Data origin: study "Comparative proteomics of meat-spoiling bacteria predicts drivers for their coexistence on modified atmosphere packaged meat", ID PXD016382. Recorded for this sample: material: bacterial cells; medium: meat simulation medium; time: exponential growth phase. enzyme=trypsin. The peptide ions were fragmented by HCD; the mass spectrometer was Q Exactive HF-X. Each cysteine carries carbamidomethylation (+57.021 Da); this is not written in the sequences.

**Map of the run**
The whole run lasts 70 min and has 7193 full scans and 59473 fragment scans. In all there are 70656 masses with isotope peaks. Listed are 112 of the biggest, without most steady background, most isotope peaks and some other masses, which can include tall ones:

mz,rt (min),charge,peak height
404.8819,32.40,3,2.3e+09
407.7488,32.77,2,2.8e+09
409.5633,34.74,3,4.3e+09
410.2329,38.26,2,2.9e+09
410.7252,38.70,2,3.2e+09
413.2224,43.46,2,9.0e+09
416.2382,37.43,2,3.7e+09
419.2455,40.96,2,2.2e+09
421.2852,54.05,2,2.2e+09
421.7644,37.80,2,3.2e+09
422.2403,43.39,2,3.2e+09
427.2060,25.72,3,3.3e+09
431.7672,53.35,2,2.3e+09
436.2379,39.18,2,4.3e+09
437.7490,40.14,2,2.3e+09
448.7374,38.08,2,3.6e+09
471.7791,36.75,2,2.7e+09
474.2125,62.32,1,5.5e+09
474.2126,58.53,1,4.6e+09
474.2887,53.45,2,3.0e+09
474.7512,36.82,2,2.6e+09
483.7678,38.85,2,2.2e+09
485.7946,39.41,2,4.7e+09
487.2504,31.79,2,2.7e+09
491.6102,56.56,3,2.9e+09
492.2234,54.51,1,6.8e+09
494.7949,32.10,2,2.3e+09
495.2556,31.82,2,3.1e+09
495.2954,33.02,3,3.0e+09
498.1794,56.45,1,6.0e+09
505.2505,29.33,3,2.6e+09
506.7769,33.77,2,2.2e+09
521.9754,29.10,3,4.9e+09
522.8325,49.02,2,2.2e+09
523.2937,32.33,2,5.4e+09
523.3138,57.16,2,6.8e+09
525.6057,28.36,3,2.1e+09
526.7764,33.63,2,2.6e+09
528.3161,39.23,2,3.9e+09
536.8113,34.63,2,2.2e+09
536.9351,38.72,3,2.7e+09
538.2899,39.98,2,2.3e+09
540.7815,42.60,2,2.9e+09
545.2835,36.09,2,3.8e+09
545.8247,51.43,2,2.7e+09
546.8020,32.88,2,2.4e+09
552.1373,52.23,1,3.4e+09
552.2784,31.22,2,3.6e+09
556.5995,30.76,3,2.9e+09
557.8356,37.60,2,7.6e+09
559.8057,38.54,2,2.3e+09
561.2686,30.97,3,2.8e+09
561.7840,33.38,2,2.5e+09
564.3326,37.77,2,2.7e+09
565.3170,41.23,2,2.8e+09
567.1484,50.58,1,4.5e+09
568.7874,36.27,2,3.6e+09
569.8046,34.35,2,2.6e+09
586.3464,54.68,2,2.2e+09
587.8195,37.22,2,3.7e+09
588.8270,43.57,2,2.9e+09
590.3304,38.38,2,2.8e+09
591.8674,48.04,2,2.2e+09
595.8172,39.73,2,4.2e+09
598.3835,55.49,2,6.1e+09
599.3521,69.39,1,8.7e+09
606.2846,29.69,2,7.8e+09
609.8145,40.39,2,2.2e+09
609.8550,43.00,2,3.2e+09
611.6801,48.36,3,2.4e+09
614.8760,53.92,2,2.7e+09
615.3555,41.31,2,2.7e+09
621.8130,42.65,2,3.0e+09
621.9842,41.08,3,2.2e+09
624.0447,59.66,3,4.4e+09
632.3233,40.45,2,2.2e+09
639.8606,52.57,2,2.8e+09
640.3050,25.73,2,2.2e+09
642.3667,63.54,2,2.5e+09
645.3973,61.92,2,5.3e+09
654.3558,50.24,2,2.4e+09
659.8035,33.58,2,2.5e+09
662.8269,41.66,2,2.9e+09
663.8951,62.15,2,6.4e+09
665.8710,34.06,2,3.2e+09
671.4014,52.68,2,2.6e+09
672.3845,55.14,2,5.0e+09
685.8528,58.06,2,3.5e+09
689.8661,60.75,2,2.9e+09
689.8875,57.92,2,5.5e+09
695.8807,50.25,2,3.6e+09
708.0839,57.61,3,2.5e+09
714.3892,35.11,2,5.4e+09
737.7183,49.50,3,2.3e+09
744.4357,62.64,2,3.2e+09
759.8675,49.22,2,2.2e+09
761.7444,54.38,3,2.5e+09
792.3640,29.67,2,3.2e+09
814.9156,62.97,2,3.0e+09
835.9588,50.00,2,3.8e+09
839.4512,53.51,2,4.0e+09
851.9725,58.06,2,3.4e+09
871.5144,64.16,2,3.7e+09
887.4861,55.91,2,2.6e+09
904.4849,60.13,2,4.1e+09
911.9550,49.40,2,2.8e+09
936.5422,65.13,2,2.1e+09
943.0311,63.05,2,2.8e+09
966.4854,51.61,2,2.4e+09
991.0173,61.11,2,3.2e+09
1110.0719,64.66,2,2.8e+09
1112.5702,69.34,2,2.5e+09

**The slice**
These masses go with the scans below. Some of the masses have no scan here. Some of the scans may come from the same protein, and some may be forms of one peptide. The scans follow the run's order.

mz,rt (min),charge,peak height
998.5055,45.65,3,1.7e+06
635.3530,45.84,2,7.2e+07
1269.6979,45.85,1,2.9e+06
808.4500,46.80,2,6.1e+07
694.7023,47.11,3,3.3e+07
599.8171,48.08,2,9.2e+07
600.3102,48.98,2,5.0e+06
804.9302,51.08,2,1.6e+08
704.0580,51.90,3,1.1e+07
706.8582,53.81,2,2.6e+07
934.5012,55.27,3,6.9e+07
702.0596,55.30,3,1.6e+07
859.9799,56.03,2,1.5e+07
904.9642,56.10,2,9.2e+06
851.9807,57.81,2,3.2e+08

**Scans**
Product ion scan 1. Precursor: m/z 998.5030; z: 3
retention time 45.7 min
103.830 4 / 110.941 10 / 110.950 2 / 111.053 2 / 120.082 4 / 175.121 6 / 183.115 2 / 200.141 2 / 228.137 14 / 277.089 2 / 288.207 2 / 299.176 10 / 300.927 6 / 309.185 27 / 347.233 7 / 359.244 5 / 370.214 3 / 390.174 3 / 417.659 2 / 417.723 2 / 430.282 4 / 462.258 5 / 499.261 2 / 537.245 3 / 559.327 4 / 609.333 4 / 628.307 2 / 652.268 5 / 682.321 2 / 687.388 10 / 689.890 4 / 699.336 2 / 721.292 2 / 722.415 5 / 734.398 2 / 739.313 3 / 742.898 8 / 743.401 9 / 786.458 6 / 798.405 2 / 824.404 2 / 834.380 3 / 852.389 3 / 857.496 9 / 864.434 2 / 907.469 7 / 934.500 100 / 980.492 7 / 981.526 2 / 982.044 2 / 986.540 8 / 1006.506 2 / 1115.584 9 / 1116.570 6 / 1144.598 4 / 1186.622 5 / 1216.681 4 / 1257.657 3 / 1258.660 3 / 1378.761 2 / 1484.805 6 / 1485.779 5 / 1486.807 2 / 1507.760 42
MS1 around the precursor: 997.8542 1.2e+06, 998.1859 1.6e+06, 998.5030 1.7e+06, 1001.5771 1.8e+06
Explained peaks: none
Candidate: not identified

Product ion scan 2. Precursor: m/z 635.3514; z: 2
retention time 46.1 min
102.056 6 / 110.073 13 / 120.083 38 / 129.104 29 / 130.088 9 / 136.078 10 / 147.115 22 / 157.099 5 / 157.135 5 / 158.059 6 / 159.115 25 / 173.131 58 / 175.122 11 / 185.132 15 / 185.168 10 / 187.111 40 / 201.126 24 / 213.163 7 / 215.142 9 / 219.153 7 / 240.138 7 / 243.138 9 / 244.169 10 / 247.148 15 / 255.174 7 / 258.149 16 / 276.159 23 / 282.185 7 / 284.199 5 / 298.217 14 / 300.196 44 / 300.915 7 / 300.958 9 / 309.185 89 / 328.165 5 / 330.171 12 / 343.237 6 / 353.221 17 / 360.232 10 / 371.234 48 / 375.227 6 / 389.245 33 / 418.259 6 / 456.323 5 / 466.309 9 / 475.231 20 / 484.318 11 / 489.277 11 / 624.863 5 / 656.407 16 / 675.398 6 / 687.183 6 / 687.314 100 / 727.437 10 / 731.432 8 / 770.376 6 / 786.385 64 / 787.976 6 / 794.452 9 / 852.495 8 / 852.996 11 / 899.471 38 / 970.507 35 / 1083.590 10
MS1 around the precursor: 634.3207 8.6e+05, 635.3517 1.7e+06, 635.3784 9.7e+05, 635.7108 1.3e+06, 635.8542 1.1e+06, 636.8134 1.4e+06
Explained peaks:
* 175.122 = y1+ +R
* 475.231 = y4+ +NGE
* 687.314 = y6+ +PD
* 786.385 = y7+ +V
* 899.471 = y8+ +I
* 970.507 = y9+ +A
* 1083.590 = y10+ +L
* 187.111 = b2+ +SV
* 300.196 = b3+ +L
* 371.234 = b4+ +A
* 484.318 = b5+ +I
* 282.185 = b3-H2O+
* 353.221 = b4-H2O+
* 466.309 = b5-H2O+
* 159.115 = a2+
* 343.237 = a4+
* 456.323 = a5+
* 157.135 = internal-LA-CO
* 185.132 = internal-LA
* 185.168 = internal-VL-CO
* 213.163 = internal-VL
* 284.199 = internal-VLA
* 298.217 = internal-LAI
* 102.056 = imm. E
Candidate: SVLAIVPDNGER (99%)
Source protein: Cysteine synthase (cysK, A0A7Z8CYT5)

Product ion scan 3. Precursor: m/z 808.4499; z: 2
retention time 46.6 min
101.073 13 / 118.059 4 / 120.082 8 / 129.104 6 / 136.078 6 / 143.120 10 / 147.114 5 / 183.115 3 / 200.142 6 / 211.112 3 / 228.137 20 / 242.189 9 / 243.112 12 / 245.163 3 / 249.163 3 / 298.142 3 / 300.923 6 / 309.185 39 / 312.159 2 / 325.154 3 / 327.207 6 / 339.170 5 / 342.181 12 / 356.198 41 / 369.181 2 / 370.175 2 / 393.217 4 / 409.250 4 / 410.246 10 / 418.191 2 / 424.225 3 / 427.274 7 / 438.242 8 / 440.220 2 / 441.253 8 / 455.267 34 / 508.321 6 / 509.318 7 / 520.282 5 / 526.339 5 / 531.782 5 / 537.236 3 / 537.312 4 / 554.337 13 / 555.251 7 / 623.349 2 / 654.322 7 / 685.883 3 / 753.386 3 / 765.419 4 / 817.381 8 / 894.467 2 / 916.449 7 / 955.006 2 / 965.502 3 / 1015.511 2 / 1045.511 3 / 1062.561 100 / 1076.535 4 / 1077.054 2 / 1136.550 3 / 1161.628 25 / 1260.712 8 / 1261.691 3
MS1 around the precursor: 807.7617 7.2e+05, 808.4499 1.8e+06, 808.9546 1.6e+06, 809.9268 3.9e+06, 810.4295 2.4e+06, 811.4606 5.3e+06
Explained peaks:
* 147.114 = y1+ +K
* 409.250 = y3+ +YV
* 508.321 = y4+ +V
* 623.349 = y5+ +D
* 765.419 = y7+ +AA
* 894.467 = y8+ +E
* 965.502 = y9+ +A
* 1062.561 = y10+ +P
* 531.782 = y10++
* 1161.628 = y11+ +V
* 1260.712 = y12+ +V
* 228.137 = b2+ +LN
* 356.198 = b3+ +Q
* 455.267 = b4+ +V
* 554.337 = b5+ +V
* 129.104 = y1-H2O+
* 685.883 = y13-H2O++
* 211.112 = b2-NH3+
* 339.170 = b3-NH3+
* 438.242 = b4-NH3+
* 537.312 = b5-NH3+
* 200.142 = a2+
* 427.274 = a4+
* 526.339 = a5+
* 243.112 = internal-NQ
* 298.142 = internal-PAE
* 327.207 = internal-QVV
* 342.181 = internal-NQV
* 369.181 = internal-PAEA
* 440.220 = internal-PAEAA
* 441.253 = internal-NQVV
* 555.251 = internal-PAEAAD
* 101.073 = imm. Q
* 136.078 = imm. Y
Candidate: LNQVVPAEAADVYVK (99%)
Source protein: Cysteine synthase (cysK, A0A7Z8CYT5)

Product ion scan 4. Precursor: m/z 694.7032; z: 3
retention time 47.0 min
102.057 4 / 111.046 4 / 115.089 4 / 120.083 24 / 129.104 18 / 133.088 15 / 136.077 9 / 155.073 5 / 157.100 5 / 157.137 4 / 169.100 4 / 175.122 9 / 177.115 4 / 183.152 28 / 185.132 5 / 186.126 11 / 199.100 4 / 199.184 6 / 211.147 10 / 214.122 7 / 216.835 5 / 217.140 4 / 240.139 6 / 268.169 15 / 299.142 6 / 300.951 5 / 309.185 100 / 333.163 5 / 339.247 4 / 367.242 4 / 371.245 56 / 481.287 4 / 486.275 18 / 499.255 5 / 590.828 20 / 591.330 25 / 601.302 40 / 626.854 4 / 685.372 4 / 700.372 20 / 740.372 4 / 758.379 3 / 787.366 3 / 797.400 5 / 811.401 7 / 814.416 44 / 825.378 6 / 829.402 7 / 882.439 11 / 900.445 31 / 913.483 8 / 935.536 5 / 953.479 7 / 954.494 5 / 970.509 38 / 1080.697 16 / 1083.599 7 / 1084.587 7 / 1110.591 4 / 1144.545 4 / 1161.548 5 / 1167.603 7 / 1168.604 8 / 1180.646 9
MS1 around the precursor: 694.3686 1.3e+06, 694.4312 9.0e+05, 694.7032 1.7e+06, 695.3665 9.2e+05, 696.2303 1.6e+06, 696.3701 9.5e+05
Explained peaks: none
Candidate: no confident match

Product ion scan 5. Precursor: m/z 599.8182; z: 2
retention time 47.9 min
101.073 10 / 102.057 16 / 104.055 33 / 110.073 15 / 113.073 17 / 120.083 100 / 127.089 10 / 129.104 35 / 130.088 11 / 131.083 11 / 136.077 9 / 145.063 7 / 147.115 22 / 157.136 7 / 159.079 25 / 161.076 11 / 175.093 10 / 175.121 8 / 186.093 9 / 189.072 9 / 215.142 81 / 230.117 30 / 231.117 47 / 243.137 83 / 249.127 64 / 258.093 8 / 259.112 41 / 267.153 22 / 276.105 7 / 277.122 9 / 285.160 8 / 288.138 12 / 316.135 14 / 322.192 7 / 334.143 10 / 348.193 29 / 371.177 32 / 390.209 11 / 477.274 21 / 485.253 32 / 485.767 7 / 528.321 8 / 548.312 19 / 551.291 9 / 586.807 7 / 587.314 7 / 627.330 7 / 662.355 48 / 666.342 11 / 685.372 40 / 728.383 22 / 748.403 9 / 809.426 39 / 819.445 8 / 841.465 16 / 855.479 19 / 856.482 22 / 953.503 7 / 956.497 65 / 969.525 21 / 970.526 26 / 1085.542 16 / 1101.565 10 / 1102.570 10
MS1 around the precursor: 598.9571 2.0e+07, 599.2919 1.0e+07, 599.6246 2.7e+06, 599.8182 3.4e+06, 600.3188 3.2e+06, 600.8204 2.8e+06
Explained peaks:
* 147.115 = y1+ +K
* 477.274 = y5+
* 548.312 = y6+ +A
* 662.355 = y7+ +N
* 809.426 = y8+ +F
* 956.497 = y9+ +F
* 1085.542 = y10+ +E
* 243.137 = b2+ +LE
* 390.209 = b3+ +F
* 129.104 = y1-H2O+
* 130.088 = y1-NH3+
* 215.142 = a2+
* 102.057 = imm. E
* 120.083 = imm. F
Candidate: LEFFNAGSSVK (99%)
Source protein: Cysteine synthase (cysK, A0A7Z8CYT5)
Probably mixed in: EFGMSAAMNGISLHGGSK/3 at m/z 598.62, with b2+ 277.122, b3+ 334.143, y4+ 348.193, y5+ 485.253, y7+ 685.372, y9+ 855.479, y10+ 969.525

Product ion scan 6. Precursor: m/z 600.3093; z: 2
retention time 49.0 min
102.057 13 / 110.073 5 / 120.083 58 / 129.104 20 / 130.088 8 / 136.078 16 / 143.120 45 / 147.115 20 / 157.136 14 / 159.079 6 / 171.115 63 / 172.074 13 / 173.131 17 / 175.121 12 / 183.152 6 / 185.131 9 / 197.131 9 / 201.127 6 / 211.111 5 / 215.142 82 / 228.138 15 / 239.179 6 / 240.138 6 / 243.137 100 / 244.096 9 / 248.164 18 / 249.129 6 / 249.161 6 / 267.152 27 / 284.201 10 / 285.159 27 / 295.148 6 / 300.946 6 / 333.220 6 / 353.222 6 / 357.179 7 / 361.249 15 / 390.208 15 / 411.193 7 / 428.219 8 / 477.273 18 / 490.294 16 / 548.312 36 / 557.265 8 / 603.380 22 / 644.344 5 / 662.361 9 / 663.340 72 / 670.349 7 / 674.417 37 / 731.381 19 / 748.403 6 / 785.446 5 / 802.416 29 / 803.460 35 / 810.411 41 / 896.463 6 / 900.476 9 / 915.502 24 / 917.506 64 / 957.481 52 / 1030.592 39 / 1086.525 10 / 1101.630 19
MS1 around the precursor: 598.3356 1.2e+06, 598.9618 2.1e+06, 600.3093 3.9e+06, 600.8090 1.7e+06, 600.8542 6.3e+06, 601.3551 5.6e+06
Relative to scan 5, the neutral mass is about 0.98 Da heavier. Shared peaks include that scan's b2+, b3+, y1+, y5+ and y6+. Shifted by that mass: scan 5's y7+ to 663.340, y8+ to 810.411, y9+ to 957.481, y10+ to 1086.525.
Explained peaks:
* 147.115 = y1+ +K
* 333.220 = y3+ +SV
* 477.273 = y5+ +GS
* 548.312 = y6+ +A
* 663.340 = y7+ +N(deam)
* 810.411 = y8+ +F
* 957.481 = y9+ +F
* 1086.525 = y10+ +E
* 243.137 = b2+ +LE
* 390.208 = b3+ +F
* 129.104 = y1-H2O+
* 130.088 = y1-NH3+
* 215.142 = a2+
* 244.096 = internal-N(deam)AG
* 102.057 = imm. E
* 120.083 = imm. F
Candidate: LEFFN(deam)AGSSVK (99%)
Source protein: Cysteine synthase (cysK, A0A7Z8CYT5)

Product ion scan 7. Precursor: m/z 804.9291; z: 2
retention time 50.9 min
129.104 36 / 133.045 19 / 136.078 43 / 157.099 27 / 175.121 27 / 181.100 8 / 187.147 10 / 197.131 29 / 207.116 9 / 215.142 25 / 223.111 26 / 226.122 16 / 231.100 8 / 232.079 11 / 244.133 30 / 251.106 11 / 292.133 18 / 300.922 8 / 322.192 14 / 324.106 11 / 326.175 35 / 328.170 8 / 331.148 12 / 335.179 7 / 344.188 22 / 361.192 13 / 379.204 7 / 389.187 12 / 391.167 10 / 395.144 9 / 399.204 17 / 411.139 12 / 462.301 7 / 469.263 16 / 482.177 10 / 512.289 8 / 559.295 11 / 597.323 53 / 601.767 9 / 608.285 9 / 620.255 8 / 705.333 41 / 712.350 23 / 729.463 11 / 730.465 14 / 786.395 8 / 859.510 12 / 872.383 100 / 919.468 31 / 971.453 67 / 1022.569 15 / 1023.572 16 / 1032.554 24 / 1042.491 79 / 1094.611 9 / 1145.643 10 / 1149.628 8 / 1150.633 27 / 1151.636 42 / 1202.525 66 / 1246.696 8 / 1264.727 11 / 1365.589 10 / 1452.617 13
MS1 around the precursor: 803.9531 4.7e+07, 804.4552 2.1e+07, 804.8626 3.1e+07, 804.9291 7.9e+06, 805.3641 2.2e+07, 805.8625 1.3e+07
Explained peaks:
* 335.179 = y3+ +GMK
* 608.285 = y6+ +GSE
* 705.333 = y7+ +P
* 919.468 = y9+ +LT
* 1032.554 = y10+ +I
* 1246.696 = y12+ +TL
* 292.133 = b3+ +AYG
* 1145.643 = b12+
* 129.104 = y1-H2O+
* 559.295 = b6-H2O+
* 207.116 = a2+
* 136.078 = imm. Y
Candidate: AYGATLILTPGSEGMK (90%)
Source protein: Cysteine synthase (cysK, A0A7Z8CYT5)
Probably mixed in: GVSYCAVCDGAFFR/2 at m/z 804.86, with b2+ 157.099, y1+ 175.121, b3+ 244.133, y2+ 322.192, y3+ 469.263, y5+ 597.323, y6+ 712.350, y7+ 872.383, y8+ 971.453, y9+ 1042.491, y10+ 1202.525, y11+ 1365.589, y12+ 1452.617

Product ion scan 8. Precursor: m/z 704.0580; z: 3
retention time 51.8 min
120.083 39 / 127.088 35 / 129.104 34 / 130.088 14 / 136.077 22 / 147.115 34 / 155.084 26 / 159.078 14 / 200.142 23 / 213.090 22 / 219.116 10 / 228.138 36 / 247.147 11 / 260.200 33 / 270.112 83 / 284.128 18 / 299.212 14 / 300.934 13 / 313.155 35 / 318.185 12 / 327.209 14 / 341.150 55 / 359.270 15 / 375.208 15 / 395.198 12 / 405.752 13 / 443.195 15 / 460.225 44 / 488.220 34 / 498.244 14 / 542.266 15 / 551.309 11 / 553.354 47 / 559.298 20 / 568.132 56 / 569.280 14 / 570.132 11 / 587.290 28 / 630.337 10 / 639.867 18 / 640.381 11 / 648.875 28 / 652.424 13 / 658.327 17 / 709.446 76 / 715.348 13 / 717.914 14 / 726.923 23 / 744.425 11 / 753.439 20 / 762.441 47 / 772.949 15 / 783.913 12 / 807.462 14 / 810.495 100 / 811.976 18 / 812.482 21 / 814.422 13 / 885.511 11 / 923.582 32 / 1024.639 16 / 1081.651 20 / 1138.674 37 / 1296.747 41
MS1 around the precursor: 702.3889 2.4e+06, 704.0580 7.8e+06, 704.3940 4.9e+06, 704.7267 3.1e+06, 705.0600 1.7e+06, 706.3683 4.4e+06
Explained peaks:
* 147.115 = y1+ +K
* 260.200 = y2+ +L
* 359.270 = y3+ +V
* 553.354 = y5+ +GH
* 652.424 = y6+ +V
* 709.446 = y7+ +G
* 810.495 = y8+ +T
* 405.752 = y8++
* 923.582 = y9+ +L
* 1081.651 = y11+ +GT
* 1138.674 = y12+ +G
* 1296.747 = y14+ +GT
* 648.875 = y14++
* 726.923 = y16++ +GV
* 762.441 = y17++ +A
* 811.976 = y18++ +V
* 885.511 = y19++ +F
* 155.084 = b2+ +GP
* 270.112 = b3+ +D
* 341.150 = b4+ +A
* 488.220 = b5+ +F
* 587.290 = b6+ +V
* 658.327 = b7+ +A
* 715.348 = b8+ +G
* 814.422 = b9+ +V
* 129.104 = y1-H2O+
* 130.088 = y1-NH3+
* 639.867 = y14-H2O++
* 717.914 = y16-H2O++
* 753.439 = y17-H2O++
* 569.280 = b6-H2O+
* 127.088 = a2+
* 313.155 = a4+
* 460.225 = a5+
* 559.298 = a6+
* 630.337 = a7+
* 159.078 = internal-GT
* 213.090 = internal-PD
* 219.116 = internal-AF
* 228.138 = internal-VAG
* 247.147 = internal-FV
* 284.128 = internal-PDA
* 318.185 = internal-AFV
* 327.209 = internal-VAGV
* 375.208 = internal-FVAG
* 120.083 = imm. F
* 812.482 = y18++ iso1
Candidate: GPDAFVAGVGTGGTLTGVGHVLK (99%)
Source protein: Cysteine synthase (cysK, A0A7Z8CYT5)

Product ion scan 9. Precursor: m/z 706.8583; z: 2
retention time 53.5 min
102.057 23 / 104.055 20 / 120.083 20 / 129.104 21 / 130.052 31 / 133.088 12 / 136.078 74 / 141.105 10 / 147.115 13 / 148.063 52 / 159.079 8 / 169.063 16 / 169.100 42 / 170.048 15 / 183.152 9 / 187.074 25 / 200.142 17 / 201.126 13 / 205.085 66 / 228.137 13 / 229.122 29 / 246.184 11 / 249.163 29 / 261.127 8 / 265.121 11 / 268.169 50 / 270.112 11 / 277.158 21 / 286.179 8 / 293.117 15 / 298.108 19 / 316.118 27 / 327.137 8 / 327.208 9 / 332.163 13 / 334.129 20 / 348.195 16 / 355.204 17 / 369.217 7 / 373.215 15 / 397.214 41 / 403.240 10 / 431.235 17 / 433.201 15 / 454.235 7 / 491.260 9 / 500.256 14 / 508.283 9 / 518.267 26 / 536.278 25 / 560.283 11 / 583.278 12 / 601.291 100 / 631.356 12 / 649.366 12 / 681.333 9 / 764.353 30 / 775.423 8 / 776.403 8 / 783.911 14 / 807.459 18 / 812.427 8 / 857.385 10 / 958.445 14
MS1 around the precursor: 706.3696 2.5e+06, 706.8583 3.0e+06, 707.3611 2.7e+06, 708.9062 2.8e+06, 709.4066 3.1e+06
Explained peaks:
* 148.063 = y1+ +E
* 205.085 = y2+ +G
* 334.129 = y3+ +E
* 433.201 = y4+ +V
* 601.291 = y6+ +PA
* 764.353 = y7+ +Y
* 277.158 = b2+ +YL
* 536.278 = b5+ +STA
* 649.366 = b6+ +L
* 812.427 = b7+ +Y
* 130.052 = y1-H2O+
* 187.074 = y2-H2O+
* 316.118 = y3-H2O+
* 583.278 = y6-H2O+
* 518.267 = b5-H2O+
* 631.356 = b6-H2O+
* 249.163 = a2+
* 508.283 = a5+
* 141.105 = internal-PA-CO
* 169.100 = internal-PA
* 201.126 = internal-LS
* 229.122 = internal-VE
* 261.127 = internal-YP
* 268.169 = internal-PAV
* 286.179 = internal-TAL
* 332.163 = internal-YPA
* 348.195 = internal-ALY
* 373.215 = internal-LSTA
* 397.214 = internal-PAVE
* 431.235 = internal-YPAV
* 454.235 = internal-PAVEG
* 102.057 = imm. E
* 136.078 = imm. Y
Candidate: YLSTALYPAVEGE (99%)
Source protein: Cysteine synthase (cysK, A0A7Z8CYT5)

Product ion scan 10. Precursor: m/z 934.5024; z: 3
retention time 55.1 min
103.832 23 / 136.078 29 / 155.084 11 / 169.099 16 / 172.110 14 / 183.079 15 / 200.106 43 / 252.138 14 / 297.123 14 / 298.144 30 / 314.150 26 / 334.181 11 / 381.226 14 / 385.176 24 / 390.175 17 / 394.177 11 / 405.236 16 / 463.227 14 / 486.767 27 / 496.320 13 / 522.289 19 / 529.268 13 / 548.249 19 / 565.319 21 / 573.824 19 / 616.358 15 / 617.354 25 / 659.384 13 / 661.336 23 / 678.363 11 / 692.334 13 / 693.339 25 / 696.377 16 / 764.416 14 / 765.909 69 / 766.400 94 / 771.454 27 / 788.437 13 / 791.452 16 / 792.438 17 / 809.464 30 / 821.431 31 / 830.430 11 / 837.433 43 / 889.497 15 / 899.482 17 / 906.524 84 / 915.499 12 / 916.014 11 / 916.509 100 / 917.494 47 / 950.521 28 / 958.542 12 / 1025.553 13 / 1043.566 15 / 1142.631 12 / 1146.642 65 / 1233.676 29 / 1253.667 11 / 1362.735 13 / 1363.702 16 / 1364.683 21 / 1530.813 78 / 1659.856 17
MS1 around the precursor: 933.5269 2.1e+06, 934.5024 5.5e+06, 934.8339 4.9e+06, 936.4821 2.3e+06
Explained peaks:
* 381.226 = y3+ +PHK
* 565.319 = y5+ +PS
* 766.400 = y8+ +GGS
* 837.433 = y9+ +A
* 950.521 = y10+ +L
* 1146.642 = y12+ +PV
* 573.824 = y12++
* 1233.676 = y13+ +S
* 1530.813 = y16+ +PAE
* 765.909 = y16++
* 1659.856 = y17+ +E
* 830.430 = y17++
* 200.106 = b2+ +QA
* 314.150 = b3+ +N
* 696.377 = b7+
* 809.464 = b8+ +I
* 1043.566 = b10+ +YA
* 1142.631 = b11+ +V
* 821.431 = y17-H2O++
* 183.079 = b2-NH3+
* 297.123 = b3-NH3+
* 394.177 = b4-NH3+
* 678.363 = b7-H2O+
* 791.452 = b8-H2O+
* 792.438 = b8-NH3+
* 1025.553 = b10-H2O+
* 1253.667 = b12-H2O+
* 172.110 = a2+
* 169.099 = internal-PA
* 298.144 = internal-EPA
* 334.181 = internal-YAV
* 385.176 = internal-PAES
* 463.227 = internal-YAVE
* 496.320 = internal-PATLI
* 659.384 = internal-PATLIY
* 136.078 = imm. Y
Candidate: QANPATLIYAVEPAESPVLAGGSPSPHK (90%)
Source protein: Cysteine synthase (cysK, A0A7Z8CYT5)

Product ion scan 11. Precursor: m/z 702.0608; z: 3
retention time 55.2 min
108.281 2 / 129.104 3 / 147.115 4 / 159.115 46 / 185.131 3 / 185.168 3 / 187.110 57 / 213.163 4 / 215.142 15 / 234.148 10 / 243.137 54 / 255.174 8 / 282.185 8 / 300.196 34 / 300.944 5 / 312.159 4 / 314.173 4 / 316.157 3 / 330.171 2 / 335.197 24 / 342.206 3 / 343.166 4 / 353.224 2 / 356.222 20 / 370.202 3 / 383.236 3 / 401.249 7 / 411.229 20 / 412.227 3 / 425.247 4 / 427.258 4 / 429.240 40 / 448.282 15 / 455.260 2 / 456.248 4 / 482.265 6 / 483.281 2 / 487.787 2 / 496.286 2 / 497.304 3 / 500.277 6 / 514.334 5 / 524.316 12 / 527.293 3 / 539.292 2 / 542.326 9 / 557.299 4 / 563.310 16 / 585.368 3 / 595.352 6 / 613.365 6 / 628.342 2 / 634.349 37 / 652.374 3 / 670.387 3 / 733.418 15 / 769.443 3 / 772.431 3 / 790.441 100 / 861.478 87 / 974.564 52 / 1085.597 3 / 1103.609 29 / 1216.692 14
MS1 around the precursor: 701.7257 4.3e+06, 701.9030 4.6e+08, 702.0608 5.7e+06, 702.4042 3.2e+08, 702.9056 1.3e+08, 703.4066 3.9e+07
Explained peaks: none
Candidate: none found

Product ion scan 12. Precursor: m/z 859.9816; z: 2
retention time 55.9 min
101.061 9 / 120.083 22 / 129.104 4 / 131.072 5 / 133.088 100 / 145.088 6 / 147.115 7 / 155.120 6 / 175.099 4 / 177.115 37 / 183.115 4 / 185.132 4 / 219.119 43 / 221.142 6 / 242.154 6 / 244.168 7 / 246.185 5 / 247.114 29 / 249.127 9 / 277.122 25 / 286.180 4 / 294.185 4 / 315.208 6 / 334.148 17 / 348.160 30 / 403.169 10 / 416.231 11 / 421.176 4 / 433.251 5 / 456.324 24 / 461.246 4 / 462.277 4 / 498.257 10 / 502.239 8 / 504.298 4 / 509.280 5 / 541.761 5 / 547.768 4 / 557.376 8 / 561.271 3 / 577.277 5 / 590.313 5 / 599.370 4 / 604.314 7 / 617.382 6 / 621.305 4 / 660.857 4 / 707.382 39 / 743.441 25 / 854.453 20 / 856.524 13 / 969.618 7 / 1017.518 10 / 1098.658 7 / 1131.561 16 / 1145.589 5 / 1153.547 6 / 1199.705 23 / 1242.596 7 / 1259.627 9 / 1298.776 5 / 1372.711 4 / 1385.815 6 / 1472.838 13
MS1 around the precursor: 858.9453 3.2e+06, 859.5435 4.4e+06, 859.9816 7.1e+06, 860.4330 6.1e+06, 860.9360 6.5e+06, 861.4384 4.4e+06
Explained peaks:
* 147.115 = y1+ +K
* 246.185 = y2+ +V
* 456.324 = y4+ +PI
* 557.376 = y5+ +T
* 743.441 = y7+ +GE
* 856.524 = y8+ +I
* 969.618 = y9+ +L
* 1098.658 = y10+ +E
* 1199.705 = y11+ +T
* 1298.776 = y12+ +V
* 1385.815 = y13+ +S
* 1472.838 = y14+ +S
* 247.114 = b2+ +M(ox)V
* 334.148 = b3+ +S
* 621.305 = b6+ +SVT
* 129.104 = y1-H2O+
* 183.115 = b2-CH4SO+
* 403.169 = b4-H2O+
* 502.239 = b5-H2O+
* 219.119 = a2+
Candidate: M(ox)VSSVTELIGETPIVK (99%)
Source protein: Cysteine synthase (cysK, A0A7Z8CYT5)

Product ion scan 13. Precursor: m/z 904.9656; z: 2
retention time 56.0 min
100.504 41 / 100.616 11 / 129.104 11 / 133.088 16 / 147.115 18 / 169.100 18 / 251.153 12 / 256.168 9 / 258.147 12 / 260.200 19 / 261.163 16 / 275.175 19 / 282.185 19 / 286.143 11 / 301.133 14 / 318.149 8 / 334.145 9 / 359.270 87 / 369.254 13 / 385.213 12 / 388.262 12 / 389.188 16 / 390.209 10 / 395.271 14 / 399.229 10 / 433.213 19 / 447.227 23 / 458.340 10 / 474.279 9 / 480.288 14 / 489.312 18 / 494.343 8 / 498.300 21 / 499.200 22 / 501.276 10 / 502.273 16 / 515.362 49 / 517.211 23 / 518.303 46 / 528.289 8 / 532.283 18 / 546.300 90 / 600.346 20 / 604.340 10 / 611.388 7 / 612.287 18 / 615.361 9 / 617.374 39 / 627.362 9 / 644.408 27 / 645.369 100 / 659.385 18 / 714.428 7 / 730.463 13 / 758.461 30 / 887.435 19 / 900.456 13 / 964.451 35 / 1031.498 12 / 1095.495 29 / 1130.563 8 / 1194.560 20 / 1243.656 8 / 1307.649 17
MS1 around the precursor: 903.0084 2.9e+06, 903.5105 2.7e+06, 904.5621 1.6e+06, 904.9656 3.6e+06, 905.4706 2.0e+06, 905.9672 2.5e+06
Explained peaks:
* 964.451 = y8+
* 1095.495 = y9+ +M
* 1194.560 = y10+ +V
* 1307.649 = y11+ +L
* 318.149 = b3+ +GYP
* 389.188 = b4+ +A
* 502.273 = b5+ +I
* 615.361 = b6+ +L
* 714.428 = b7+ +V
* 900.456 = y8-CH4SO+
* 1031.498 = y9-CH4SO+
* 1130.563 = y10-CH4SO+
* 1243.656 = y11-CH4SO+
* 474.279 = a5+
Candidate: GYPAILVMPDTM(ox)SIER (85%)
Source protein: Cysteine synthase (cysK, A0A7Z8CYT5)

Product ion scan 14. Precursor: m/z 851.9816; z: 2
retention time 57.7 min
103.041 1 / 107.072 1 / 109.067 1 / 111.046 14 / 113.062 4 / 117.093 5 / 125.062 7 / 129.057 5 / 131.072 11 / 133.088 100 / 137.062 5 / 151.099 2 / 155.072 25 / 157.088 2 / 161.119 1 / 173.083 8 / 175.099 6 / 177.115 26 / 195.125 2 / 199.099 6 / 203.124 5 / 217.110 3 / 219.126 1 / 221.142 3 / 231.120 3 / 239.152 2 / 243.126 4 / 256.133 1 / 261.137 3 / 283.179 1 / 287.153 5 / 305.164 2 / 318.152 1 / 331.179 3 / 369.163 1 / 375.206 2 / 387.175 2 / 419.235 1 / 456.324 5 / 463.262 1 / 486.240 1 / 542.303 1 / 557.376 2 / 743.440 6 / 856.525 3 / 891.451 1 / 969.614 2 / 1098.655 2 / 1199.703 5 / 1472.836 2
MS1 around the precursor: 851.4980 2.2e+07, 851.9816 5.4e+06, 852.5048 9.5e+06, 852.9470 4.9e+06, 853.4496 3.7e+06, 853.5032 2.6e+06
Relative to scan 12, the neutral mass is about 16.00 Da lighter. The peaks in common include scan 12's y4+, y5+, y7+, y8+, y9+, y10+, y11+ and y14+. Moved by the same mass: scan 12's b2+ to 231.120, b3+ to 318.152.
Explained peaks:
* 456.324 = y4+
* 557.376 = y5+ +T
* 743.440 = y7+ +GE
* 856.525 = y8+ +I
* 969.614 = y9+ +L
* 1098.655 = y10+ +E
* 1199.703 = y11+ +T
* 1472.836 = y14+ +SSV
* 231.120 = b2+ +MV
* 318.152 = b3+ +S
* 387.175 = b4-H2O+
* 486.240 = b5-H2O+
* 203.124 = a2+
Candidate: MVSSVTELIGETPIVK (90%)
Source protein: Cysteine synthase (cysK, A0A7Z8CYT5)

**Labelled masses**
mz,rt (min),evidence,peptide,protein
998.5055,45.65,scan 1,no label,-
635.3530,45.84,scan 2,SVLAIVPDNGER,cysK
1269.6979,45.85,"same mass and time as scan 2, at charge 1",SVLAIVPDNGER,cysK
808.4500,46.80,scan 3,LNQVVPAEAADVYVK,cysK
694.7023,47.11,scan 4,no label,-
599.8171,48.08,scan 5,LEFFNAGSSVK,cysK
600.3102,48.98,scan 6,LEFFN(deam)AGSSVK,cysK
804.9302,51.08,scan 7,AYGATLILTPGSEGMK,cysK
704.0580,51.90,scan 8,GPDAFVAGVGTGGTLTGVGHVLK,cysK
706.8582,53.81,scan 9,YLSTALYPAVEGE,cysK
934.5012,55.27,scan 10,QANPATLIYAVEPAESPVLAGGSPSPHK,cysK
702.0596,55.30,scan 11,no label,-
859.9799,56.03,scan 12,M(ox)VSSVTELIGETPIVK,cysK
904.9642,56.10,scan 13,GYPAILVMPDTM(ox)SIER,cysK
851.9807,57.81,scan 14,MVSSVTELIGETPIVK,cysK

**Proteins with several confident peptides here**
- Scans 2, 3, 5, 6, 7, 8, 9, 10, 12, 13 and 14: 9 peptides of Cysteine synthase (cysK, A0A7Z8CYT5). These scans cover residues 4-45, 88-103, 109-124, 170-220 and 287-311 of its 311 residues.